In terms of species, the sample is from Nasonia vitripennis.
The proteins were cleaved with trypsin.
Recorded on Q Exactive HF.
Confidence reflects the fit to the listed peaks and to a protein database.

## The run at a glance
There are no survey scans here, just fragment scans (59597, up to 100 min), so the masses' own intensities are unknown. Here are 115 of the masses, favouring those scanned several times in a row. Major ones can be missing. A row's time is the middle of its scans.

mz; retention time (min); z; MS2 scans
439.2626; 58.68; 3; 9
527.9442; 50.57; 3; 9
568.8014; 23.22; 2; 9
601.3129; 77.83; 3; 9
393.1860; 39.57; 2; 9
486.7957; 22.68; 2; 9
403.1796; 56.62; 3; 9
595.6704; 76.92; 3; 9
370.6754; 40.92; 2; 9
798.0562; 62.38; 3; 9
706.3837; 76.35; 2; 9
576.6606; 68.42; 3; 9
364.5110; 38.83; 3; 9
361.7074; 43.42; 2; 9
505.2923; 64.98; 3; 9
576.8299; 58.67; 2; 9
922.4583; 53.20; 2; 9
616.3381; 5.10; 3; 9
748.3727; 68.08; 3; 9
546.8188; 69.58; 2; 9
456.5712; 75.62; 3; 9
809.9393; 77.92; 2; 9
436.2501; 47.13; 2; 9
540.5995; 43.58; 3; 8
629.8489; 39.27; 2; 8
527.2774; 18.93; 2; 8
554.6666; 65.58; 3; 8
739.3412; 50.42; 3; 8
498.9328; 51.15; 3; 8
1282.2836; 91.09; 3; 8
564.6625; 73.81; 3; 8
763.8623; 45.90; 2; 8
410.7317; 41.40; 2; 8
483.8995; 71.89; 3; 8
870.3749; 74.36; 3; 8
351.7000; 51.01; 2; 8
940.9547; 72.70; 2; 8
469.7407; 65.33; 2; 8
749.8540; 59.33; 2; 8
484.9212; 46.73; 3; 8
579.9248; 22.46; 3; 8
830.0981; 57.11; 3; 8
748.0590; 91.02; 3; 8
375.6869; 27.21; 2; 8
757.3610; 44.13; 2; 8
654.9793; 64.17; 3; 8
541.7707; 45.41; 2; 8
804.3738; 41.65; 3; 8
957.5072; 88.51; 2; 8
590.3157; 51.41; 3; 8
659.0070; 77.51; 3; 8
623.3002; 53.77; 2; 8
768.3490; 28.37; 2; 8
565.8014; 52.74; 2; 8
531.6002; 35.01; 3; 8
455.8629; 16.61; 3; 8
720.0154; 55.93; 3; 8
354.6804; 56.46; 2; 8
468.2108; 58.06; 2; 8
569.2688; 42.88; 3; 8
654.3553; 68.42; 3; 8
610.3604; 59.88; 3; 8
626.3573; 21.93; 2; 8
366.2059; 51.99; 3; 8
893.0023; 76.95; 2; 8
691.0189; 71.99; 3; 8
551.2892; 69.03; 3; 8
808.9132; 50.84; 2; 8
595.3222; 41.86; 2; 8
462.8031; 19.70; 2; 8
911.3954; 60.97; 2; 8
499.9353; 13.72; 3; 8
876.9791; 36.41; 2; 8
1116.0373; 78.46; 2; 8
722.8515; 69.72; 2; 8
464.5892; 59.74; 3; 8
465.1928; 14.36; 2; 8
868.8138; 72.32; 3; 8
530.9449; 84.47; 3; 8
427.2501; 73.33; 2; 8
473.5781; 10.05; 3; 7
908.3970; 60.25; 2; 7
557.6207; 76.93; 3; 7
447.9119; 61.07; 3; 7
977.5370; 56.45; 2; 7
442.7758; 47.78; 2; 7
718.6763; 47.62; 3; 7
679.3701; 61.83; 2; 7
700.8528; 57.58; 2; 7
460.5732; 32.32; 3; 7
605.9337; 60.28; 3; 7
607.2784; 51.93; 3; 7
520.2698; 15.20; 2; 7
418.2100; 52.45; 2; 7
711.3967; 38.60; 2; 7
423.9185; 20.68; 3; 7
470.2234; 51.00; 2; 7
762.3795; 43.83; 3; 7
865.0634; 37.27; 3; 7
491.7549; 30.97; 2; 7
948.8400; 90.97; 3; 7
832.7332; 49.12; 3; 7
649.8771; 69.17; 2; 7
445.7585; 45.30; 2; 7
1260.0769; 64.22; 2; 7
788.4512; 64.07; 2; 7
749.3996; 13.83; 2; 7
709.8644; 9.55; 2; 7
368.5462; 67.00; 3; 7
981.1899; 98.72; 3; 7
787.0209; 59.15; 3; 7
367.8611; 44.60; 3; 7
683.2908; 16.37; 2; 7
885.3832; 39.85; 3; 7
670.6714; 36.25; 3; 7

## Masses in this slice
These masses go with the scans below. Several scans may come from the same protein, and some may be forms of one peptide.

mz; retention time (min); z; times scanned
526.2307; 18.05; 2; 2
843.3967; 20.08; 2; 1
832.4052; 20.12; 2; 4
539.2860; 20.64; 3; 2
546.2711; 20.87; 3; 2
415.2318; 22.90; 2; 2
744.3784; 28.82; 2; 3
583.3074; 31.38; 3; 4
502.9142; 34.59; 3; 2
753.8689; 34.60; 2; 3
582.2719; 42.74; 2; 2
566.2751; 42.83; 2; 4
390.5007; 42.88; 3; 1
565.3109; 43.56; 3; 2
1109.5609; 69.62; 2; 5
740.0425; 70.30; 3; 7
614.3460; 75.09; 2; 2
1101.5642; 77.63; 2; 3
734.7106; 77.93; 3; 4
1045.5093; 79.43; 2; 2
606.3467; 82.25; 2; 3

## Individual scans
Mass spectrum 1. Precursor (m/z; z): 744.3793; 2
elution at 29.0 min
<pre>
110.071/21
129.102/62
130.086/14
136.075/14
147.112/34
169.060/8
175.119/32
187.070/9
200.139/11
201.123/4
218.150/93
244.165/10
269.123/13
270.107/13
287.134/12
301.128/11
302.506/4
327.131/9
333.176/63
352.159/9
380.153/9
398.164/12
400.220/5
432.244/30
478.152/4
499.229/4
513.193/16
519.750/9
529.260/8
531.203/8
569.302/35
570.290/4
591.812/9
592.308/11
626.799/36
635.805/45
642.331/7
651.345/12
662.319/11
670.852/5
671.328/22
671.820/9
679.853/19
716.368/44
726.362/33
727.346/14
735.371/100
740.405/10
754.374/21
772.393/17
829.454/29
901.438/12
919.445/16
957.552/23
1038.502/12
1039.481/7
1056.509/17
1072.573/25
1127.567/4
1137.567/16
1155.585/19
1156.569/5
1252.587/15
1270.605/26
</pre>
Interpreted peaks: 147.112 [y1 +K]; 218.150 [y2 +A]; 333.176 [y3 +D]; 432.244 [y4 +V]; 569.302 [y5 +H]; 716.368 [y6 +F]; 829.454 [y7 +I]; 957.552 [y8 +K]; 1072.573 [y9 +D]; 651.345 [y11^2 +TQ]; 679.853 [y12^2 +G]; 187.070 [b2 +EG]; 531.203 [b5 +TQD]; 919.445 [b8 +KIF]; 1056.509 [b9 +H]; 1155.585 [b10 +V]; 1270.605 [b11 +D]; 635.805 [b11^2]; 671.328 [b12^2 +A]; 129.102 [y1-H2O]; 130.086 [y1-NH3]; 200.139 [y2-H2O]; 201.123 [y2-NH3]; 591.812 [y10-H2O^2]; 592.308 [y10-NH3^2]; 670.852 [y12-H2O^2]; 169.060 [b2-H2O]; 270.107 [b3-H2O]; 398.164 [b4-H2O]; 513.193 [b5-H2O]; 754.374 [b7-H2O]; 901.438 [b8-H2O]; 1038.502 [b9-H2O]; 1039.481 [b9-NH3]; 519.750 [b9-H2O^2]; 1137.567 [b10-H2O]; 1252.587 [b11-H2O]; 626.799 [b11-H2O^2]; 662.319 [b12-H2O^2]; 735.371 [prec-H2O^2]; 269.123 [int GTQ-H2O]; 287.134 [int GTQ]; 352.159 [int HVD]; 499.229 [int FHVD]; 110.071 [imm(H)]
Best match: EGTQDKIFHVDAK
How sure: 0.99
Protein: Serpin domain-containing protein (A0A7M7H1M7)

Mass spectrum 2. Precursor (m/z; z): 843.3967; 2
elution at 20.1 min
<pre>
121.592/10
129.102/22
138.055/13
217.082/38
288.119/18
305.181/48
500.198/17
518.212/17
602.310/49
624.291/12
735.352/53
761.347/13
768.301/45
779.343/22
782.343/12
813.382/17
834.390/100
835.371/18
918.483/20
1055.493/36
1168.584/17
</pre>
Interpreted peaks: 305.181 [y3 +SAK]; 602.310 [y6 +PAE]; 918.483 [y9 +TSK]; 1055.493 [y10 +D[+21.9819]]; 1168.584 [y11 +I]; 735.352 [y14^2 +ATE]; 217.082 [b2 +SE]; 288.119 [b3 +A]; 518.212 [b5 +TE]; 768.301 [b7 +ID[+21.9819]]; 129.102 [y1-H2O]; 500.198 [b5-H2O]; 761.347 [b15-H2O^2]; 834.390 [prec-H2O^2]
Best match: SEATEIDTSKPAESAK and a sodium ion in place of a proton (+21.982 Da), position not fixed by the fragments
How sure: 0.40
Protein: Serpin domain-containing protein (A0A7M7H1M7), if the peptide is right

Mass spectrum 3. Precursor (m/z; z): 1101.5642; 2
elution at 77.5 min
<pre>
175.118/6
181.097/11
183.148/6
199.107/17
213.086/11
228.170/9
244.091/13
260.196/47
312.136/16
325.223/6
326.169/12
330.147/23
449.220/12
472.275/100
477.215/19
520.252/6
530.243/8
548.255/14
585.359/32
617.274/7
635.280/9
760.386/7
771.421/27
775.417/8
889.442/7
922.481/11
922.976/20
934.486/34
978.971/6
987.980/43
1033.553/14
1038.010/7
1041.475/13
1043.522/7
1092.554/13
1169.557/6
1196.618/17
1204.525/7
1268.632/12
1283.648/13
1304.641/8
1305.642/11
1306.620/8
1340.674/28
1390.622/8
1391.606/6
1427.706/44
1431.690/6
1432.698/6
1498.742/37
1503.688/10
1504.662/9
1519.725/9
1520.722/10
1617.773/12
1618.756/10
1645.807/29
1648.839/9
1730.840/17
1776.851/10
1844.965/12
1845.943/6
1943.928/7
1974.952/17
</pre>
Interpreted peaks: 260.196 [y2 +LK]; 472.275 [y4 +PD]; 585.359 [y5 +L]; 771.421 [y7 +GE]; 934.486 [y8 +Y]; 1033.553 [y9 +V]; 1196.618 [y10 +Y]; 1283.648 [y11 +S]; 1340.674 [y12 +G]; 1427.706 [y13 +S]; 1498.742 [y14 +A]; 1645.807 [y15 +F]; 1776.851 [y16 +M]; 1974.952 [y18 +PT]; 987.980 [y18^2]; 228.170 [b2 +KV]; 325.223 [b3 +P]; 775.417 [b7]; 1169.557 [b11]; 1268.632 [b12 +V]; 1431.690 [b13 +Y]; 1617.773 [b15 +GE]; 1730.840 [b16 +L]; 978.971 [y18-H2O^2]; 1092.554 [prec-H2O^2]; 181.097 [int PT-H2O]; 199.107 [int PT]; 213.086 [int PD]; 312.136 [int PTM-H2O]; 326.169 [int LPD]; 330.147 [int PTM]; 477.215 [int PTMF]; 548.255 [int PTMFA]; 635.280 [int PTMFAS]; 1432.698 [b13+i]
Best match: KVPTMFASGSYVYGELPDLK
How sure: 0.99
Protein: Serpin domain-containing protein (A0A7M7H1M7)

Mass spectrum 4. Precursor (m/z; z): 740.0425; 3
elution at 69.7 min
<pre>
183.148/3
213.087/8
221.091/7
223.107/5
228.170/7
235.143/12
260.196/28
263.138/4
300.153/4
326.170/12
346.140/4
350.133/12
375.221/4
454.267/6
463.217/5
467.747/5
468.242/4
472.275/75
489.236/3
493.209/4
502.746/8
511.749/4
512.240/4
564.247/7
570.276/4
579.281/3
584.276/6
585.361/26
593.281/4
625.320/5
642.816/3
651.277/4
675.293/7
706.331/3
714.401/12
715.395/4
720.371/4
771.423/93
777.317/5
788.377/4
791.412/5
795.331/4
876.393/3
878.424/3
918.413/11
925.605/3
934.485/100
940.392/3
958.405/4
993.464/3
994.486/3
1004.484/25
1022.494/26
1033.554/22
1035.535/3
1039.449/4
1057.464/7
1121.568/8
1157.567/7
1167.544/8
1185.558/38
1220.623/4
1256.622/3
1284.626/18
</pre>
Against scan 3, the neutral mass is about 15.99 Da heavier. Shared peaks include scan 3's b2, y2, y4, y5, y7, y8 and y9. Moved by the same mass: scan 3's b7 to 791.412, b11 to 1185.558, b12 to 1284.626.
Interpreted peaks: 260.196 [y2 +LK]; 375.221 [y3 +D]; 472.275 [y4 +P]; 585.361 [y5 +L]; 714.401 [y6 +E]; 771.423 [y7 +G]; 934.485 [y8 +Y]; 467.747 [y8^2]; 1033.554 [y9 +V]; 228.170 [b2 +KV]; 720.371 [b6]; 791.412 [b7 +A]; 1022.494 [b10 +SGS]; 511.749 [b10^2]; 1185.558 [b11 +Y]; 593.281 [b11^2]; 1284.626 [b12 +V]; 642.816 [b12^2]; 454.267 [y4-H2O]; 1004.484 [b10-H2O]; 502.746 [b10-H2O^2]; 1167.544 [b11-H2O]; 584.276 [b11-H2O^2]; 1220.623 [b12-CH4SO]; 1157.567 [a11]; 213.087 [int PD]; 221.091 [int YG]; 235.143 [int YV-CO]; 263.138 [int YV]; 300.153 [int GEL]; 326.170 [int LPD]; 346.140 [int PTM[+15.9949]]; 350.133 [int YGE]; 463.217 [int YGEL]; 493.209 [int PTM[+15.9949]F]; 564.247 [int PTM[+15.9949]FA]; 651.277 [int PTM[+15.9949]FAS]
Best match: KVPTM[+15.9949]FASGSYVYGELPDLK
How sure: 0.99
Protein: Serpin domain-containing protein (A0A7M7H1M7)

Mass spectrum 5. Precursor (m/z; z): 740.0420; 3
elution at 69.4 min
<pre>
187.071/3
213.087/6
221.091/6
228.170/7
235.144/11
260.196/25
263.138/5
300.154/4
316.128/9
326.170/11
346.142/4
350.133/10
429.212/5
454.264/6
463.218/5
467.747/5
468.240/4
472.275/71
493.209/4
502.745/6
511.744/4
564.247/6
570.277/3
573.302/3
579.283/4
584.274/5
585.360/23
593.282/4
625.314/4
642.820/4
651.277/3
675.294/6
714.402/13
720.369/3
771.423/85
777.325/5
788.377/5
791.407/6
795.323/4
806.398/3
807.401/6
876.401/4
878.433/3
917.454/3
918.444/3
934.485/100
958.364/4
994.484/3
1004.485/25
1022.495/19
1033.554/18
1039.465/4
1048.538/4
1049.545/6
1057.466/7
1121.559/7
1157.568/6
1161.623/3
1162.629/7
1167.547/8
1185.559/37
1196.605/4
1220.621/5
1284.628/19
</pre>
The same precursor as scan 4 and at about the same time. Shared peaks include that scan's y2, y4, y5, y6, y7, y8, y8^2 and y9.
Interpreted peaks: 260.196 [y2 +LK]; 472.275 [y4 +PD]; 585.360 [y5 +L]; 714.402 [y6 +E]; 771.423 [y7 +G]; 934.485 [y8 +Y]; 467.747 [y8^2]; 1033.554 [y9 +V]; 1196.605 [y10 +Y]; 228.170 [b2 +KV]; 573.302 [b5 +PTM[+15.9949]]; 720.369 [b6 +F]; 791.407 [b7 +A]; 878.433 [b8 +S]; 468.240 [b9^2 +G]; 1022.495 [b10 +S]; 1185.559 [b11 +Y]; 593.282 [b11^2]; 1284.628 [b12 +V]; 642.820 [b12^2]; 454.264 [y4-H2O]; 917.454 [b9-H2O]; 918.444 [b9-NH3]; 1004.485 [b10-H2O]; 502.745 [b10-H2O^2]; 1121.559 [b11-CH4SO]; 1167.547 [b11-H2O]; 584.274 [b11-H2O^2]; 1220.621 [b12-CH4SO]; 1157.568 [a11]; 187.071 [int GE]; 213.087 [int PD]; 221.091 [int YG]; 235.144 [int YV-CO]; 263.138 [int YV]; 300.154 [int GEL]; 326.170 [int LPD]; 346.142 [int PTM[+15.9949]]; 350.133 [int YGE]; 463.218 [int YGEL]; 493.209 [int PTM[+15.9949]F]; 564.247 [int PTM[+15.9949]FA]; 651.277 [int PTM[+15.9949]FAS]
Best match: KVPTM[+15.9949]FASGSYVYGELPDLK
How sure: 0.99
Protein: Serpin domain-containing protein (A0A7M7H1M7)

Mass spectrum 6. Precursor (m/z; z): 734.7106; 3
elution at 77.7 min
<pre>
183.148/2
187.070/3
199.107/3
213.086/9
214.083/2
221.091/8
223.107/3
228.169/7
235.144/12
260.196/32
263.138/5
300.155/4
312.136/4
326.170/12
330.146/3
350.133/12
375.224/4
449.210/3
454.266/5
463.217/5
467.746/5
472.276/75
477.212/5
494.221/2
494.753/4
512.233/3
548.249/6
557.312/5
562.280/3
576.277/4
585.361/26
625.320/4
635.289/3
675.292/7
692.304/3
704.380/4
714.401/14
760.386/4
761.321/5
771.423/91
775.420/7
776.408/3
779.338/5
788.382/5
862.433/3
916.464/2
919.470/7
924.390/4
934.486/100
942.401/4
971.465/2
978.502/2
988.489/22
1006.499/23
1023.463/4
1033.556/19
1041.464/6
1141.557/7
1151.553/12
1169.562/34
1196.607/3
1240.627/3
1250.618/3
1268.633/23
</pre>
Same neutral mass as scan 3, in a different charge state and at about the same time. Shared peaks include scan 3's b12, y2, y4, y5, y7, y8, y9 and y10.
Interpreted peaks: 260.196 [y2 +LK]; 375.224 [y3 +D]; 472.276 [y4 +P]; 585.361 [y5 +L]; 714.401 [y6 +E]; 771.423 [y7 +G]; 934.486 [y8 +Y]; 467.746 [y8^2]; 1033.556 [y9 +V]; 1196.607 [y10 +Y]; 228.169 [b2 +KV]; 557.312 [b5 +PTM]; 704.380 [b6 +F]; 775.420 [b7 +A]; 919.470 [b9 +SG]; 1006.499 [b10 +S]; 1169.562 [b11 +Y]; 1268.633 [b12 +V]; 454.266 [y4-H2O]; 916.464 [y8-H2O]; 988.489 [b10-H2O]; 494.753 [b10-H2O^2]; 1151.553 [b11-H2O]; 576.277 [b11-H2O^2]; 1250.618 [b12-H2O]; 978.502 [a10]; 187.070 [int GE]; 199.107 [int PT]; 213.086 [int PD]; 221.091 [int YG]; 235.144 [int YV-CO]; 263.138 [int YV]; 300.155 [int GEL]; 312.136 [int PTM-H2O]; 326.170 [int LPD]; 330.146 [int PTM]; 350.133 [int YGE]; 463.217 [int YGEL]; 477.212 [int PTMF]; 548.249 [int PTMFA]
Best match: KVPTMFASGSYVYGELPDLK
How sure: 0.99
Protein: Serpin domain-containing protein (A0A7M7H1M7)

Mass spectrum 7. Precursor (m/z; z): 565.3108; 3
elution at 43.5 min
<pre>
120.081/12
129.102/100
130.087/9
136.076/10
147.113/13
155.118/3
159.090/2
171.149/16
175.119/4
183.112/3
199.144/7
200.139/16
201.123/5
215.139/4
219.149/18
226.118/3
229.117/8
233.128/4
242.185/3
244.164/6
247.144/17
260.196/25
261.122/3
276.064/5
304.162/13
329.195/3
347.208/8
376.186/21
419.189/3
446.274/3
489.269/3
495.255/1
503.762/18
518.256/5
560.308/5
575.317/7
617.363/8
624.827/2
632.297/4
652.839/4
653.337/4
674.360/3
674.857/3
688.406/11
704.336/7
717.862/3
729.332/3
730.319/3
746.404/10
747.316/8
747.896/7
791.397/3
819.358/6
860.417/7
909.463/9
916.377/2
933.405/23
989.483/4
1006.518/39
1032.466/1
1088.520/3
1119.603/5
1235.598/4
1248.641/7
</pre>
Interpreted peaks: 147.113 [y1 +K]; 260.196 [y2 +L]; 617.363 [y5 +NKD]; 746.404 [y6 +E]; 909.463 [y7 +Y]; 1006.518 [y8 +P]; 503.762 [y8^2]; 1119.603 [y9 +L]; 560.308 [y9^2]; 1248.641 [y10 +E]; 624.827 [y10^2]; 674.360 [y11^2 +V]; 747.896 [y12^2 +F]; 200.139 [b2 +AK]; 347.208 [b3 +F]; 446.274 [b4 +V]; 575.317 [b5 +E]; 688.406 [b6 +L]; 717.862 [b12^2]; 129.102 [y1-H2O]; 130.087 [y1-NH3]; 242.185 [y2-H2O]; 989.483 [y8-NH3]; 495.255 [y8-NH3^2]; 183.112 [b2-NH3]; 329.195 [b3-H2O]; 201.123 [int VE-CO]; 219.149 [int FV-CO]; 229.117 [int VE]; 233.128 [int PY-CO]; 247.144 [int FV]; 261.122 [int PY]; 376.186 [int FVE]; 489.269 [int FVEL]; 120.081 [imm(F)]; 136.076 [imm(Y)]; 674.857 [y11^2+i]
Best match: AKFVELPYENKDLK
How sure: 0.99
Protein: Serpin domain-containing protein (A0A7M7H1M7)
Probable second peptide in the scan: VVNDWVDER/2 at m/z 566.27, with 175.119 [y1]; 199.144 [b2]; 304.162 [y2]; 419.189 [y3]; 518.256 [y4]; 704.336 [y5]; 819.358 [y6]; 933.405 [y7]; 1032.466 [y8]

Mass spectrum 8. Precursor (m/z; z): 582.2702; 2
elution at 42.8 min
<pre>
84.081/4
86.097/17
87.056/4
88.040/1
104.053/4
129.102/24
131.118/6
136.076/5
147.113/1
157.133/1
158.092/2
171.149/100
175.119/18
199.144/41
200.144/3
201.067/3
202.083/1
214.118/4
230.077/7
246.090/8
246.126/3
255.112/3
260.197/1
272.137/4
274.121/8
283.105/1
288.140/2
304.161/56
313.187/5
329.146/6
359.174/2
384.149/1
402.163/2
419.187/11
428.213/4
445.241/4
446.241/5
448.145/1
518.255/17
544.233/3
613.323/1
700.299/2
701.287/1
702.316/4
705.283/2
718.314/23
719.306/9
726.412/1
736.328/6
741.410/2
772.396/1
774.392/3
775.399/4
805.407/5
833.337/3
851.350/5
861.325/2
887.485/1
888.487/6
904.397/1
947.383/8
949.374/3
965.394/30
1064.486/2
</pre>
Interpreted peaks: 175.119 [y1 +R]; 304.161 [y2 +E]; 419.187 [y3 +D]; 518.255 [y4 +V]; 736.328 [y5 +W[+31.9898]]; 851.350 [y6 +D]; 965.394 [y7 +N]; 199.144 [b2 +VV]; 313.187 [b3 +N]; 428.213 [b4 +D]; 158.092 [y1-NH3]; 402.163 [y3-NH3]; 718.314 [y5-H2O]; 833.337 [y6-H2O]; 947.383 [y7-H2O]; 171.149 [a2]; 202.083 [int ND-CO]; 214.118 [int VN]; 230.077 [int ND]; 329.146 [int VND]; 448.145 [int NDW[+31.9898]]; 87.056 [imm(N)]; 88.040 [imm(D)]
Best match: VVNDW[+31.9898]VDER
How sure: 0.90
Protein: Serpin domain-containing protein (A0A7M7H1M7)

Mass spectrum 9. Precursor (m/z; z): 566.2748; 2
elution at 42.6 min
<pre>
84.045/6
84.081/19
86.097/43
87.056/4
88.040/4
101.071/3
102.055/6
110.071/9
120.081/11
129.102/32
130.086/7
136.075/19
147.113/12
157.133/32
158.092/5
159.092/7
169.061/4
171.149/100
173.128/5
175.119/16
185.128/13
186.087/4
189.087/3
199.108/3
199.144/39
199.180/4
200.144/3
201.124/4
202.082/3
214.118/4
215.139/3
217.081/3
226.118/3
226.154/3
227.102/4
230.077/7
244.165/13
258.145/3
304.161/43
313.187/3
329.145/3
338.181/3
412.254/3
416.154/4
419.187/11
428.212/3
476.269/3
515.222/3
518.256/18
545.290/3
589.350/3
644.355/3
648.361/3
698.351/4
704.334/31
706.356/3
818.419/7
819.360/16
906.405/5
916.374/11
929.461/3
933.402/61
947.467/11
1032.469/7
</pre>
Relative to scan 8, this peptide measures about 31.99 Da lighter. Recurring here: that scan's b2, b3, b4, y1, y2, y3 and y4. Moved by the same mass: that scan's y5 to 704.334, y6 to 819.360, y7 to 933.402.
Interpreted peaks: 175.119 [y1 +R]; 304.161 [y2 +E]; 419.187 [y3 +D]; 518.256 [y4 +V]; 704.334 [y5 +W]; 819.360 [y6 +D]; 933.402 [y7 +N]; 1032.469 [y8 +V]; 199.144 [b2 +VV]; 313.187 [b3 +N]; 428.212 [b4 +D]; 158.092 [y1-NH3]; 916.374 [y7-NH3]; 171.149 [a2]; 202.082 [int ND-CO]; 214.118 [int VN]; 230.077 [int ND]; 329.145 [int VND]; 416.154 [int NDW]; 515.222 [int VNDW]; 84.045 [imm(E-H2O)]; 87.056 [imm(N)]; 88.040 [imm(D)]; 102.055 [imm(E)]; 159.092 [imm(W)]
Best match: VVNDWVDER
How sure: 0.99
Protein: Serpin domain-containing protein (A0A7M7H1M7)

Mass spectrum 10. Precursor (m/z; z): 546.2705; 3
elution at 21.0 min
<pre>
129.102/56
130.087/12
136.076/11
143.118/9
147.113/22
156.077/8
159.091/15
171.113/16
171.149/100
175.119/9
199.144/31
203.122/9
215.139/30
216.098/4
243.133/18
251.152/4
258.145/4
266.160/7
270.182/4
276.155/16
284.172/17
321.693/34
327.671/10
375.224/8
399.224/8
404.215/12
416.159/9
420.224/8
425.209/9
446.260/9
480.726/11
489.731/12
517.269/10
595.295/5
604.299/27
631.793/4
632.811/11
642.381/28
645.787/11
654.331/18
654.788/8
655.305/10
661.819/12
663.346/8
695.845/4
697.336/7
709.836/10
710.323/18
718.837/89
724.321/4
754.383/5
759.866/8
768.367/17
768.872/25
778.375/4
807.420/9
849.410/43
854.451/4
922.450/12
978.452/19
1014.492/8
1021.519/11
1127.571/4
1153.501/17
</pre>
Interpreted peaks: 147.113 [y1 +K]; 284.172 [y2 +H]; 807.420 [y6]; 404.215 [y6^2]; 922.450 [y7 +D]; 1021.519 [y8 +V]; 604.299 [y9^2 +W]; 661.819 [y10^2 +D]; 718.837 [y11^2 +N]; 768.367 [y12^2 +V]; 199.144 [b2 +VV]; 129.102 [y1-H2O]; 130.087 [y1-NH3]; 266.160 [y2-H2O]; 595.295 [y9-H2O^2]; 709.836 [y11-H2O^2]; 710.323 [y11-NH3^2]; 759.866 [y12-NH3^2]; 171.149 [a2]; 416.159 [int NDW]; 159.091 [imm(W)]; 768.872 [y12^2+i]
Best match: VVNDWVDERTHHK with an M+2 precursor
How sure: 0.90
Protein: Serpin domain-containing protein (A0A7M7H1M7)

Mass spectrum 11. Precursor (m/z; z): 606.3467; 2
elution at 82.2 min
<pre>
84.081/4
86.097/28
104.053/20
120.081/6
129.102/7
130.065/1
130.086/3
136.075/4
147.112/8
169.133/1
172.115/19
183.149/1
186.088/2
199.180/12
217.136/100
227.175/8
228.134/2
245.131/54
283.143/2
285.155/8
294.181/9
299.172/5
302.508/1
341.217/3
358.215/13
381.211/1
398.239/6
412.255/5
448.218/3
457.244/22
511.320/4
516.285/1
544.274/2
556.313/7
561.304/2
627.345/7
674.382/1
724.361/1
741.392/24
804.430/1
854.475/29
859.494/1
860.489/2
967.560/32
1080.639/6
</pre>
Interpreted peaks: 147.112 [y1 +K]; 294.181 [y2 +F]; 457.244 [y3 +Y]; 556.313 [y4 +V]; 627.345 [y5 +A]; 741.392 [y6 +N]; 854.475 [y7 +L]; 967.560 [y8 +L]; 1080.639 [y9 +L]; 245.131 [b2 +ML]; 358.215 [b3 +L]; 129.102 [y1-H2O]; 130.086 [y1-NH3]; 724.361 [y6-NH3]; 217.136 [a2]; 186.088 [int NA]; 199.180 [int LL-CO]; 227.175 [int LL]; 228.134 [int LN]; 285.155 [int NAV]; 299.172 [int LNA]; 341.217 [int LLN]; 398.239 [int LNAV]; 412.255 [int LLNA]; 448.218 [int NAVY]; 84.081 [imm(K-NH3)]; 86.097 [imm(L/I)]; 104.053 [imm(M)]; 120.081 [imm(F)]; 136.075 [imm(Y)]
Best match: MLLLNAVYFK
How sure: 0.50
Not ruled out: MILLNAVYFK (confidence 0.50)
The I/L forms fit the peaks equally well.
Protein: Serpin domain-containing protein (A0A7M7H1M7)

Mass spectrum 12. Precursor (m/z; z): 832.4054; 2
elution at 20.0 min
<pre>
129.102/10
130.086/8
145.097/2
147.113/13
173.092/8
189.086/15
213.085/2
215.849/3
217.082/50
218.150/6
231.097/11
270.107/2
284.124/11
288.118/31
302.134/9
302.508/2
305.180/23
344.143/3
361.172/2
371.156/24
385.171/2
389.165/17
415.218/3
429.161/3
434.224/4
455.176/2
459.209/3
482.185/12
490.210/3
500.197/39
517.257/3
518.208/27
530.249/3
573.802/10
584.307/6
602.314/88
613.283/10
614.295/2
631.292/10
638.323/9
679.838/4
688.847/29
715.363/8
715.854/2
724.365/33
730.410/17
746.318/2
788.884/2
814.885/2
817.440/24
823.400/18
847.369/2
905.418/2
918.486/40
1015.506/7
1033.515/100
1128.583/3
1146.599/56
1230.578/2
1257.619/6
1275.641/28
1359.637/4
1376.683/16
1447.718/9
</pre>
Interpreted peaks: 147.113 [y1 +K]; 218.150 [y2 +A]; 305.180 [y3 +S]; 434.224 [y4 +E]; 602.314 [y6 +PA]; 730.410 [y7 +K]; 817.440 [y8 +S]; 918.486 [y9 +T]; 1033.515 [y10 +D]; 517.257 [y10^2]; 1146.599 [y11 +I]; 573.802 [y11^2]; 1275.641 [y12 +E]; 638.323 [y12^2]; 1376.683 [y13 +T]; 688.847 [y13^2]; 1447.718 [y14 +A]; 724.365 [y14^2]; 788.884 [y15^2 +E]; 217.082 [b2 +SE]; 288.118 [b3 +A]; 389.165 [b4 +T]; 518.208 [b5 +E]; 631.292 [b6 +I]; 746.318 [b7 +D]; 847.369 [b8 +T]; 1230.578 [b12]; 1359.637 [b13 +E]; 129.102 [y1-H2O]; 130.086 [y1-NH3]; 584.307 [y6-H2O]; 1015.506 [y10-H2O]; 1128.583 [y11-H2O]; 1257.619 [y12-H2O]; 679.838 [y13-H2O^2]; 715.363 [y14-H2O^2]; 715.854 [y14-NH3^2]; 270.107 [b3-H2O]; 371.156 [b4-H2O]; 500.197 [b5-H2O]; 613.283 [b6-H2O]; 189.086 [a2]; 361.172 [a4]; 490.210 [a5]; 823.400 [prec-H2O^2]; 145.097 [int AT-CO]; 173.092 [int AT]; 213.085 [int TE-H2O]; 231.097 [int TE]; 284.124 [int EAT-H2O]; 302.134 [int EAT]; 385.171 [int PAES]; 415.218 [int ATEI]; 459.209 [int TEID]
Best match: SEATEIDTSKPAESAK
How sure: 0.99
Protein: Serpin domain-containing protein (A0A7M7H1M7)

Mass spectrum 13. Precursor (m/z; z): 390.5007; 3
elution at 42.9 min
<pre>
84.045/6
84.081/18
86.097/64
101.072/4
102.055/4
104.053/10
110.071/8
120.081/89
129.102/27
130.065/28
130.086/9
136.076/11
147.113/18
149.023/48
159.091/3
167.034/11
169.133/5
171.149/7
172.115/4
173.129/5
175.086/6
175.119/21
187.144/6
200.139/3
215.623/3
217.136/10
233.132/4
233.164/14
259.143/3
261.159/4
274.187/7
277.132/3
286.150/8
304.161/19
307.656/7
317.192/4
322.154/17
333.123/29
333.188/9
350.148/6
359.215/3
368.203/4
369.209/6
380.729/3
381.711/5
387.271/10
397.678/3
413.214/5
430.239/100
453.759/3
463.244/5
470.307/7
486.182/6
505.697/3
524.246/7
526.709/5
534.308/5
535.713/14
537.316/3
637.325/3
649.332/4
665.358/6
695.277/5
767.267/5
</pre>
Interpreted peaks: 175.119 [y1 +R]; 304.161 [y2 +E]; 486.182 [y7^2]; 535.713 [y8^2 +V]; 286.150 [y2-H2O]; 526.709 [y8-H2O^2]; 171.149 [a2]; 84.045 [imm(E-H2O)]; 102.055 [imm(E)]; 159.091 [imm(W)]
Best match: VVNDWVDER, carrying a calcium ion in place of two protons (+37.947 Da) at an undetermined site
How sure: 0.40
Protein: Serpin domain-containing protein (A0A7M7H1M7), if the peptide is right

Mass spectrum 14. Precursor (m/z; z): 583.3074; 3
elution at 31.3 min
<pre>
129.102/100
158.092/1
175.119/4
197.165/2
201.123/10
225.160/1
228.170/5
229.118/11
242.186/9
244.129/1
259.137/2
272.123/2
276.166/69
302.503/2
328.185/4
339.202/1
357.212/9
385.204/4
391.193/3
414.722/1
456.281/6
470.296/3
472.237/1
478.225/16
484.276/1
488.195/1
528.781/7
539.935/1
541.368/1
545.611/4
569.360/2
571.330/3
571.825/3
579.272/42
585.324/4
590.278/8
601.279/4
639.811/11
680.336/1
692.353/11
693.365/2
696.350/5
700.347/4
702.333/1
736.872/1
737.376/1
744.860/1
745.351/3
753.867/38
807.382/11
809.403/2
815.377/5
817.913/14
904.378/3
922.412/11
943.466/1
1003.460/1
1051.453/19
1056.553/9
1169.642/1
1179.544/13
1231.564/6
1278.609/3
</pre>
Interpreted peaks: 175.119 [y1 +R]; 276.166 [y2 +T]; 391.193 [y3 +D]; 478.225 [y4 +S]; 579.272 [y5 +T]; 692.353 [y6 +I]; 807.382 [y7 +D]; 922.412 [y8 +D]; 1051.453 [y9 +E]; 1179.544 [y10 +K]; 590.278 [y10^2]; 1278.609 [y11 +V]; 639.811 [y11^2]; 696.350 [y12^2 +I]; 753.867 [y13^2 +D]; 817.913 [y14^2 +K]; 545.611 [y14^3]; 242.186 [b2 +IK]; 357.212 [b3 +D]; 470.296 [b4 +I]; 569.360 [b5 +V]; 1056.553 [b9]; 528.781 [b9^2]; 1169.642 [b10 +I]; 585.324 [b10^2]; 736.872 [b13^2 +TSD]; 158.092 [y1-NH3]; 259.137 [y2-NH3]; 744.860 [y13-H2O^2]; 745.351 [y13-NH3^2]; 809.403 [y14-NH3^2]; 225.160 [b2-NH3]; 339.202 [b3-H2O]; 541.368 [a5]; 201.123 [int DI-CO]; 228.170 [int VK]; 229.118 [int DI]; 244.129 [int KD]; 328.185 [int DIV]; 456.281 [int KDIV]; 472.237 [int VKED]; 488.195 [int KEDD]; 737.376 [b13^2+i]
Best match: IKDIVKEDDITSDTR
How sure: 0.99
Protein: Serpin domain-containing protein (A0A7M7H1M7)

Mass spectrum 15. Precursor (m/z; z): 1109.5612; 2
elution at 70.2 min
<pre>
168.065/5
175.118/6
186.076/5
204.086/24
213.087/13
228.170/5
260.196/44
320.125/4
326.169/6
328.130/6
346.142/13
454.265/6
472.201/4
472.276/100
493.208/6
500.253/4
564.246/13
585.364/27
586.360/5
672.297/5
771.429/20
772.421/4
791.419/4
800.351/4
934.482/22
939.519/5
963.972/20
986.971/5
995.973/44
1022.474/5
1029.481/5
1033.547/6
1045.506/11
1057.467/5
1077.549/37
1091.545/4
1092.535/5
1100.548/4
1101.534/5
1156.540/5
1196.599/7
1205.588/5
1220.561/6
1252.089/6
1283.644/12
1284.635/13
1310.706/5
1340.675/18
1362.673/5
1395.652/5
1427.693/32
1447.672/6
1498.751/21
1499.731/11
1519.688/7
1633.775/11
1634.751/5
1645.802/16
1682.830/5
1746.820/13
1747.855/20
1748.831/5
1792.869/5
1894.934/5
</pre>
Same neutral mass as scan 4, in a different charge state and at about the same time. Shared peaks include that scan's b7, b12, y2, y4, y5, y7, y8 and y9.
Interpreted peaks: 260.196 [y2 +LK]; 472.276 [y4 +PD]; 585.364 [y5 +L]; 771.429 [y7 +GE]; 934.482 [y8 +Y]; 1033.547 [y9 +V]; 1196.599 [y10 +Y]; 1283.644 [y11 +S]; 1340.675 [y12 +G]; 1427.693 [y13 +S]; 1498.751 [y14 +A]; 1645.802 [y15 +F]; 1792.869 [y16 +M[+15.9949]]; 995.973 [y18^2 +PT]; 1045.506 [y19^2 +V]; 228.170 [b2 +KV]; 791.419 [b7]; 1284.635 [b12]; 1447.672 [b13 +Y]; 1633.775 [b15 +GE]; 1746.820 [b16 +L]; 454.265 [y4-H2O]; 963.972 [y18-CH4SO^2]; 986.971 [y18-H2O^2]; 1682.830 [b16-CH4SO]; 1100.548 [prec-H2O^2]; 213.087 [int PD]; 326.169 [int LPD]; 328.130 [int PTM[+15.9949]-H2O]; 346.142 [int PTM[+15.9949]]; 493.208 [int PTM[+15.9949]F]; 564.246 [int PTM[+15.9949]FA]
Best match: KVPTM[+15.9949]FASGSYVYGELPDLK
How sure: 0.99
Protein: Serpin domain-containing protein (A0A7M7H1M7)

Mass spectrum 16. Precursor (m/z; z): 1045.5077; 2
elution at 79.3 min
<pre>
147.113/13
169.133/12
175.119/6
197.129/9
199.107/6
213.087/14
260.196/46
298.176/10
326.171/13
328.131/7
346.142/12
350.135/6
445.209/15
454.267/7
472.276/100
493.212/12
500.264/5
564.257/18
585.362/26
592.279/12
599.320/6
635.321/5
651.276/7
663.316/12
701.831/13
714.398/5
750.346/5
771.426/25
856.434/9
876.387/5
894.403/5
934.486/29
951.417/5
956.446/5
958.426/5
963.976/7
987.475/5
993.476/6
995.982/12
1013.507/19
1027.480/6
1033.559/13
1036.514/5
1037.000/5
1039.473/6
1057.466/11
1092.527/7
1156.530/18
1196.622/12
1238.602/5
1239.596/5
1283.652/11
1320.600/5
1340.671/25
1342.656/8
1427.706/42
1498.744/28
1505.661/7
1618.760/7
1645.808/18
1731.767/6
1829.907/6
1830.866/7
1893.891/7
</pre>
Against scan 5, the neutral mass is about 128.10 Da lighter. The peaks in common include scan 5's y2, y4, y5, y6, y7, y8, y9 and y10. Moved by the same mass: that scan's b5 to 445.209 (b4 here), b6 to 592.279 (b5 here), b7 to 663.316 (b6 here), b8 to 750.346 (b7 here), b10 to 894.403 (b9 here).
Interpreted peaks: 147.113 [y1 +K]; 260.196 [y2 +L]; 472.276 [y4 +PD]; 585.362 [y5 +L]; 714.398 [y6 +E]; 771.426 [y7 +G]; 934.486 [y8 +Y]; 1033.559 [y9 +V]; 1196.622 [y10 +Y]; 1283.652 [y11 +S]; 1340.671 [y12 +G]; 1427.706 [y13 +S]; 1498.744 [y14 +A]; 1645.808 [y15 +F]; 1893.891 [y17 +TM[+15.9949]]; 995.982 [y18^2 +P]; 197.129 [b2 +VP]; 298.176 [b3 +T]; 445.209 [b4 +M[+15.9949]]; 592.279 [b5 +F]; 663.316 [b6 +A]; 750.346 [b7 +S]; 894.403 [b9 +GS]; 1057.466 [b10 +Y]; 1156.530 [b11 +V]; 1505.661 [b14 +YGE]; 1618.760 [b15 +L]; 454.267 [y4-H2O]; 963.976 [y18-CH4SO^2]; 599.320 [b6-CH4SO]; 876.387 [b9-H2O]; 169.133 [a2]; 635.321 [a6]; 1013.507 [prec-CH4SO^2]; 1036.514 [prec-H2O^2]; 1037.000 [prec-NH3^2]; 199.107 [int PT]; 213.087 [int PD]; 326.171 [int LPD]; 328.131 [int PTM[+15.9949]-H2O]; 346.142 [int PTM[+15.9949]]; 350.135 [int YGE]; 493.212 [int PTM[+15.9949]F]; 651.276 [int PTM[+15.9949]FAS]
Best match: VPTM[+15.9949]FASGSYVYGELPDLK
How sure: 0.99
Protein: Serpin domain-containing protein (A0A7M7H1M7)

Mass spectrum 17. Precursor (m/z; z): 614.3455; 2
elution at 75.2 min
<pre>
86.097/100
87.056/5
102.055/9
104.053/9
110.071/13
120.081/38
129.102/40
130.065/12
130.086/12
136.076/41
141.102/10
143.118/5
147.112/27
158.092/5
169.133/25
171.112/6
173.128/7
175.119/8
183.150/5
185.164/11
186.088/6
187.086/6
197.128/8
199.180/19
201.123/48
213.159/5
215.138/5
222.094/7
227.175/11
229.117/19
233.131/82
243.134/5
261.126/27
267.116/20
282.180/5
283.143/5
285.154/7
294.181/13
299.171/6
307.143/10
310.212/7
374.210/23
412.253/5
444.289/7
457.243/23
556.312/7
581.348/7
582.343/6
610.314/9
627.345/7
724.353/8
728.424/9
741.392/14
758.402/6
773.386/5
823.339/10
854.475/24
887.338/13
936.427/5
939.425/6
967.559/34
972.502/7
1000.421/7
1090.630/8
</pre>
Interpreted peaks: 147.112 [y1 +K]; 294.181 [y2 +F]; 457.243 [y3 +Y]; 556.312 [y4 +V]; 627.345 [y5 +A]; 741.392 [y6 +N]; 854.475 [y7 +L]; 967.559 [y8 +L]; 261.126 [b2 +M[+15.9949]L]; 374.210 [b3 +L]; 129.102 [y1-H2O]; 130.086 [y1-NH3]; 197.128 [b2-CH4SO]; 310.212 [b3-CH4SO]; 233.131 [a2]; 582.343 [prec-CH4SO^2]; 143.118 [int AV-CO]; 158.092 [int NA-CO]; 171.112 [int AV]; 186.088 [int NA]; 199.180 [int LL-CO]; 227.175 [int LL]; 285.154 [int NAV]; 299.171 [int LNA]; 412.253 [int LLNA]; 86.097 [imm(L/I)]; 87.056 [imm(N)]; 104.053 [imm(M)]; 120.081 [imm(F)]; 136.076 [imm(Y)]
Best match: M[+15.9949]LLLNAVYFK
How sure: 0.50
Not ruled out: M[+15.9949]ILLNAVYFK (confidence 0.50)
The I/L forms fit the peaks equally well.
Protein: Serpin domain-containing protein (A0A7M7H1M7)

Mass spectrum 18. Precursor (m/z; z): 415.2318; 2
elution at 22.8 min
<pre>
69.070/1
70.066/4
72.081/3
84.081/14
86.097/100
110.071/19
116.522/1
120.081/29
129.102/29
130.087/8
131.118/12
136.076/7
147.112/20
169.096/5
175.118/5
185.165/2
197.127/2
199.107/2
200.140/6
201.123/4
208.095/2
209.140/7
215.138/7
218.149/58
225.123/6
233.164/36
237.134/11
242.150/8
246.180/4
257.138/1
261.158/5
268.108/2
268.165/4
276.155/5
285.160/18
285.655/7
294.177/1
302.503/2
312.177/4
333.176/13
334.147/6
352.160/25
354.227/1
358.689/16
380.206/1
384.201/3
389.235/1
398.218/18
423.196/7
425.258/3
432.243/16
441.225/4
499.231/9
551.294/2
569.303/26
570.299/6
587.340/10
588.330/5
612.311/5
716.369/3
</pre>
Against scan 1, this peptide measures about 658.29 Da lighter. The peaks in common include scan 1's y1, y2, y3, y4, y5 and y6. Shifted by that mass: scan 1's b8 to 261.158 (b2 here), b9 to 398.218 (b3 here), b11 to 612.311 (b5 here).
Interpreted peaks: 147.112 [y1 +K]; 218.149 [y2 +A]; 333.176 [y3 +D]; 432.243 [y4 +V]; 569.303 [y5 +H]; 716.369 [y6 +F]; 358.689 [y6^2]; 261.158 [b2 +IF]; 398.218 [b3 +H]; 612.311 [b5 +VD]; 129.102 [y1-H2O]; 130.087 [y1-NH3]; 200.140 [y2-H2O]; 201.123 [y2-NH3]; 551.294 [y5-H2O]; 380.206 [b3-H2O]; 233.164 [a2]; 209.140 [int HV-CO]; 237.134 [int HV]; 352.160 [int HVD]; 384.201 [int FHV]; 423.196 [int HVDA]; 499.231 [int FHVD]; 72.081 [imm(V)]; 84.081 [imm(K-NH3)]; 86.097 [imm(L/I)]; 110.071 [imm(H)]; 120.081 [imm(F)]
Best match: IFHVDAK
How sure: 0.99
Protein: Serpin domain-containing protein (A0A7M7H1M7)

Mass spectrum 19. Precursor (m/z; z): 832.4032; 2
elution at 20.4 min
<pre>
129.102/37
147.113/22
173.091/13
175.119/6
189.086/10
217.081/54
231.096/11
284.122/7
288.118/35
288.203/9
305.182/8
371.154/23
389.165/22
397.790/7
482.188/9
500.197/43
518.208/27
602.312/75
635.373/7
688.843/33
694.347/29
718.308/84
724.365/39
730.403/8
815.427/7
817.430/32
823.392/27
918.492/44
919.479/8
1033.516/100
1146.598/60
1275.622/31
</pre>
The same precursor as scan 12 and at about the same time. Recurring here: that scan's y6, y7, y8, y9, y10, y11, y13^2 and y14^2.
Interpreted peaks: 147.113 [y1 +K]; 305.182 [y3 +SA]; 602.312 [y6 +PAE]; 730.403 [y7 +K]; 817.430 [y8 +S]; 918.492 [y9 +T]; 1033.516 [y10 +D]; 1146.598 [y11 +I]; 688.843 [y13^2 +TE]; 724.365 [y14^2 +A]; 217.081 [b2 +SE]; 288.118 [b3 +A]; 389.165 [b4 +T]; 518.208 [b5 +E]; 129.102 [y1-H2O]; 371.154 [b4-H2O]; 500.197 [b5-H2O]; 189.086 [a2]; 823.392 [prec-H2O^2]; 173.091 [int AT]; 231.096 [int TE]
Best match: SEATEIDTSKPAESAK
How sure: 0.99
Protein: Serpin domain-containing protein (A0A7M7H1M7)

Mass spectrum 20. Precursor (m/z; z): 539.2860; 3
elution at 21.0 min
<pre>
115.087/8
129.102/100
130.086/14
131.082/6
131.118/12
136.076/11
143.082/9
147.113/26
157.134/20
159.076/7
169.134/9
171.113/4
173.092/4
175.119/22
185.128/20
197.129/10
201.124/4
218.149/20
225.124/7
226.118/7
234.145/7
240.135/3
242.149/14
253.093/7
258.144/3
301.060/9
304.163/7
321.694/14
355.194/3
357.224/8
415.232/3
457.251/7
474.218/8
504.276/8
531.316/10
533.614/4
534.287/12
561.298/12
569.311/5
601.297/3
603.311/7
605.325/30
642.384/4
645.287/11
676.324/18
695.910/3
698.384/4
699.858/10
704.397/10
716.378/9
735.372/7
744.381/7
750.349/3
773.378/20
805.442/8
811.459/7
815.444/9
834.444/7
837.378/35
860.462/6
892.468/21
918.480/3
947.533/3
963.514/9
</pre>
Compared with scan 1, this peptide measures about 128.09 Da heavier. Shared peaks include that scan's y1, y2, y5 and y6. Moved by the same mass, divided by the ion's charge: that scan's b11^2 to 699.858 (b12^2 here), b12^2 to 735.372 (b13^2 here).
Interpreted peaks: 147.113 [y1 +K]; 218.149 [y2 +A]; 569.311 [y5 +HVD]; 716.378 [y6 +F]; 415.232 [y7^2 +I]; 744.381 [y13^2]; 258.144 [b2 +KE]; 699.858 [b12^2]; 735.372 [b13^2 +A]; 129.102 [y1-H2O]; 130.086 [y1-NH3]; 201.124 [y2-NH3]; 811.459 [y7-H2O]; 240.135 [b2-H2O]; 533.614 [prec-NH3^3]
Best match: KEGTQDKIFHVDAK
How sure: 0.99
Protein: Serpin domain-containing protein (A0A7M7H1M7)
Probable second peptide in the scan: LASTVAGSGVSK/2 at m/z 538.80, with 185.128 [b2]; 234.145 [y2]; 534.287 [y6]; 605.325 [y7]; 704.397 [y8]; 805.442 [y9]; 892.468 [y10]; 963.514 [y11]

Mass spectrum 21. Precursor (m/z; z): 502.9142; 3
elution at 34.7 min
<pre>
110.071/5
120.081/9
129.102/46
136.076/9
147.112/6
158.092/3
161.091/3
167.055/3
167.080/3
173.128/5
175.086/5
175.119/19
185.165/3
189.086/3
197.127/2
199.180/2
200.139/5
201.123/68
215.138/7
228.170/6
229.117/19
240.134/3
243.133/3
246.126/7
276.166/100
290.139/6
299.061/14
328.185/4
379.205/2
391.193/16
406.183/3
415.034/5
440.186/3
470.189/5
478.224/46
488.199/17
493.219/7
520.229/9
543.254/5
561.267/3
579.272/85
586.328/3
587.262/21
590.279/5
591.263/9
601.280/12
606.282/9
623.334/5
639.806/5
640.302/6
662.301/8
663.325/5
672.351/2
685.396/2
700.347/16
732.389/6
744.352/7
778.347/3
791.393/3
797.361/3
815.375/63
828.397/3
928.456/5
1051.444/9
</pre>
Compared with scan 14, this peptide measures about 241.18 Da lighter. The peaks in common include that scan's y1, y2, y3, y4, y5, y9, y10^2 and y11^2. Shifted by that mass: scan 14's b4 to 229.117 (b2 here), b5 to 328.185 (b3 here), b9 to 815.375 (b7 here), b10 to 928.456 (b8 here).
Interpreted peaks: 175.119 [y1 +R]; 276.166 [y2 +T]; 391.193 [y3 +D]; 478.224 [y4 +S]; 579.272 [y5 +T]; 290.139 [y5^2]; 1051.444 [y9]; 590.279 [y10^2 +K]; 639.806 [y11^2 +V]; 229.117 [b2 +DI]; 328.185 [b3 +V]; 700.347 [b6 +KED]; 815.375 [b7 +D]; 928.456 [b8 +I]; 158.092 [y1-NH3]; 561.267 [y5-H2O]; 797.361 [b7-H2O]; 201.123 [a2]; 672.351 [a6]; 161.091 [int TS-CO]; 189.086 [int TS]; 197.127 [int IT-H2O]; 215.138 [int IT]; 228.170 [int VK]; 488.199 [int KEDD]; 640.302 [y11^2+i]
Best match: DIVKEDDITSDTR
How sure: 0.99
Protein: Serpin domain-containing protein (A0A7M7H1M7)
Probable second peptide in the scan: EGDRFLQAANAC[+57.0215]R/3 at m/z 503.24, with 406.183 [y3]; 520.229 [y4]; 591.263 [y5]; 662.301 [y6]

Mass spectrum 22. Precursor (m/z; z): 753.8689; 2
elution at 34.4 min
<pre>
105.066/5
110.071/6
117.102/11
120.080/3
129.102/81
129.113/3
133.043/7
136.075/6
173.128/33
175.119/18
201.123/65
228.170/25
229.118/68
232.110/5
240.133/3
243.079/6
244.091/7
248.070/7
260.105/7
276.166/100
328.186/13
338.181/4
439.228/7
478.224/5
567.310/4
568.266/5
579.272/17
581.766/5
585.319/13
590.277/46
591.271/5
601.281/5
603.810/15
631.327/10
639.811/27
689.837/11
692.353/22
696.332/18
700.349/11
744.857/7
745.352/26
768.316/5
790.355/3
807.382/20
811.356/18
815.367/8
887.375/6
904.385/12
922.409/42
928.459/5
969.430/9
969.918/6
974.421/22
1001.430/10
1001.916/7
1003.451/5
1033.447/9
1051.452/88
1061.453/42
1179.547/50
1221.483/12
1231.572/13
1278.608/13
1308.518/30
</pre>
The same neutral mass as scan 21, in a different charge state and at about the same time. The peaks in common include scan 21's b8, y1, y2, y4, y5, y9, y10^2 and y11^2.
Interpreted peaks: 175.119 [y1 +R]; 276.166 [y2 +T]; 478.224 [y4 +SD]; 579.272 [y5 +T]; 692.353 [y6 +I]; 807.382 [y7 +D]; 922.409 [y8 +D]; 1051.452 [y9 +E]; 1179.547 [y10 +K]; 590.277 [y10^2]; 1278.608 [y11 +V]; 639.811 [y11^2]; 229.118 [b2 +DI]; 328.186 [b3 +V]; 585.319 [b5 +KE]; 700.349 [b6 +D]; 928.459 [b8 +DI]; 1231.572 [b11 +TSD]; 790.355 [y7-NH3]; 1033.447 [y9-H2O]; 581.766 [y10-NH3^2]; 567.310 [b5-H2O]; 201.123 [a2]; 744.857 [prec-H2O^2]; 745.352 [prec-NH3^2]; 228.170 [int VK]; 129.113 [imm(R)]
Best match: DIVKEDDITSDTR
How sure: 0.99
Protein: Serpin domain-containing protein (A0A7M7H1M7)
Probable second peptide in the scan: SLSC[+57.0215]SYDQETYR/2 at m/z 754.82, with 338.181 [y2]; 439.228 [y3]; 696.332 [y5]; 811.356 [y6]; 974.421 [y7]; 1061.453 [y8]; 1221.483 [y9]; 1308.518 [y10]

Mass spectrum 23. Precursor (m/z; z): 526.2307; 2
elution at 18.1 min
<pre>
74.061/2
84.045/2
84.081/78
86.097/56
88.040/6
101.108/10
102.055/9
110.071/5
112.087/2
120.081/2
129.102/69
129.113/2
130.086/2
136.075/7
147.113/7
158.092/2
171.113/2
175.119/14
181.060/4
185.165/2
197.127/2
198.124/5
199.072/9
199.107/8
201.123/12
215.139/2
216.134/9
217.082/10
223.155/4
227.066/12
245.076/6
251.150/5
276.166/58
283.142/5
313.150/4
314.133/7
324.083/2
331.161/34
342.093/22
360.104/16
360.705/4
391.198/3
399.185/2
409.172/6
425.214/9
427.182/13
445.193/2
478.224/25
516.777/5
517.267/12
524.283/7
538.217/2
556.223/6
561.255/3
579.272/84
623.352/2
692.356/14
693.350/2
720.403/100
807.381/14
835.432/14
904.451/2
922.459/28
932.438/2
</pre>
Relative to scan 21, this peptide measures about 455.27 Da lighter. The peaks in common include scan 21's y1, y2, y4 and y5. Shifted by that mass: scan 21's b6 to 245.076 (b2 here), b7 to 360.104 (b3 here).
Interpreted peaks: 175.119 [y1 +R]; 276.166 [y2 +T]; 478.224 [y4 +SD]; 579.272 [y5 +T]; 692.356 [y6 +I]; 807.381 [y7 +D]; 245.076 [b2 +ED]; 360.104 [b3 +D]; 158.092 [y1-NH3]; 227.066 [b2-H2O]; 342.093 [b3-H2O]; 556.223 [b5-H2O]; 102.055 [a1]; 217.082 [a2]; 197.127 [int IT-H2O]; 215.139 [int IT]; 445.193 [int DDIT]; 74.061 [imm(T)]; 84.045 [imm(E-H2O)]; 86.097 [imm(L/I)]; 88.040 [imm(D)]; 112.087 [imm(R-NH3)]; 129.113 [imm(R)]
Best match: EDDITSDTR
How sure: 0.99
Protein: Serpin domain-containing protein (A0A7M7H1M7)
Probable second peptide in the scan: KSDPVVSYR/2 at m/z 525.78, with 216.134 [b2]; 331.161 [b3]; 425.214 [y3]; 524.283 [y4]; 623.352 [y5]; 720.403 [y6]; 835.432 [y7]; 922.459 [y8]

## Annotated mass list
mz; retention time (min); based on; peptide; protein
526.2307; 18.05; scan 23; EDDITSDTR; Serpin domain-containing protein (A0A7M7H1M7)
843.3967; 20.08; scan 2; SEATEIDTSKPAESAK + a sodium ion in place of a proton (+21.982 Da) (site open) (only a guess); Serpin domain-containing protein (A0A7M7H1M7), if the peptide is right
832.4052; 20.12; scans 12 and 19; SEATEIDTSKPAESAK; Serpin domain-containing protein (A0A7M7H1M7)
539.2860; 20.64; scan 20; KEGTQDKIFHVDAK; Serpin domain-containing protein (A0A7M7H1M7)
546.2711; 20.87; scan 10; VVNDWVDERTHHK with an M+2 precursor; Serpin domain-containing protein (A0A7M7H1M7)
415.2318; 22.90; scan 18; IFHVDAK; Serpin domain-containing protein (A0A7M7H1M7)
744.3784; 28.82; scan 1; EGTQDKIFHVDAK; Serpin domain-containing protein (A0A7M7H1M7)
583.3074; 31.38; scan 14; IKDIVKEDDITSDTR; Serpin domain-containing protein (A0A7M7H1M7)
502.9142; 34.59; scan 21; DIVKEDDITSDTR; Serpin domain-containing protein (A0A7M7H1M7)
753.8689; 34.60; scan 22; DIVKEDDITSDTR; Serpin domain-containing protein (A0A7M7H1M7)
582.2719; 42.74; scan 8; VVNDW[+31.9898]VDER; Serpin domain-containing protein (A0A7M7H1M7)
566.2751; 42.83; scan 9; VVNDWVDER; Serpin domain-containing protein (A0A7M7H1M7)
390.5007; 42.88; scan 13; VVNDWVDER plus a calcium ion in place of two protons (+37.947 Da), site not determined (only a guess); Serpin domain-containing protein (A0A7M7H1M7), if the peptide is right
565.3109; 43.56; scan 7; AKFVELPYENKDLK; Serpin domain-containing protein (A0A7M7H1M7)
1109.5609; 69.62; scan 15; KVPTM[+15.9949]FASGSYVYGELPDLK; Serpin domain-containing protein (A0A7M7H1M7)
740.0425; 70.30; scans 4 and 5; KVPTM[+15.9949]FASGSYVYGELPDLK; Serpin domain-containing protein (A0A7M7H1M7)
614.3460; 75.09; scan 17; M[+15.9949]LLLNAVYFK (I or L uncertain); Serpin domain-containing protein (A0A7M7H1M7)
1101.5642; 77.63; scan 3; KVPTMFASGSYVYGELPDLK; Serpin domain-containing protein (A0A7M7H1M7)
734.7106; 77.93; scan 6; KVPTMFASGSYVYGELPDLK; Serpin domain-containing protein (A0A7M7H1M7)
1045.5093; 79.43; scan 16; VPTM[+15.9949]FASGSYVYGELPDLK; Serpin domain-containing protein (A0A7M7H1M7)
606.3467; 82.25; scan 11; MLLLNAVYFK (I or L uncertain); Serpin domain-containing protein (A0A7M7H1M7)

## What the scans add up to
- Scans 1, 3, 4, 5, 6, 7, 8, 9, 10, 11, 12, 14, 15, 16, 17, 18, 19, 20, 21, 22 and 23: 13 peptides of Serpin domain-containing protein (A0A7M7H1M7). These scans cover residues 140-193, 202-215 and 219-252 of its 399 residues. Scans 2 and 13 may belong here too.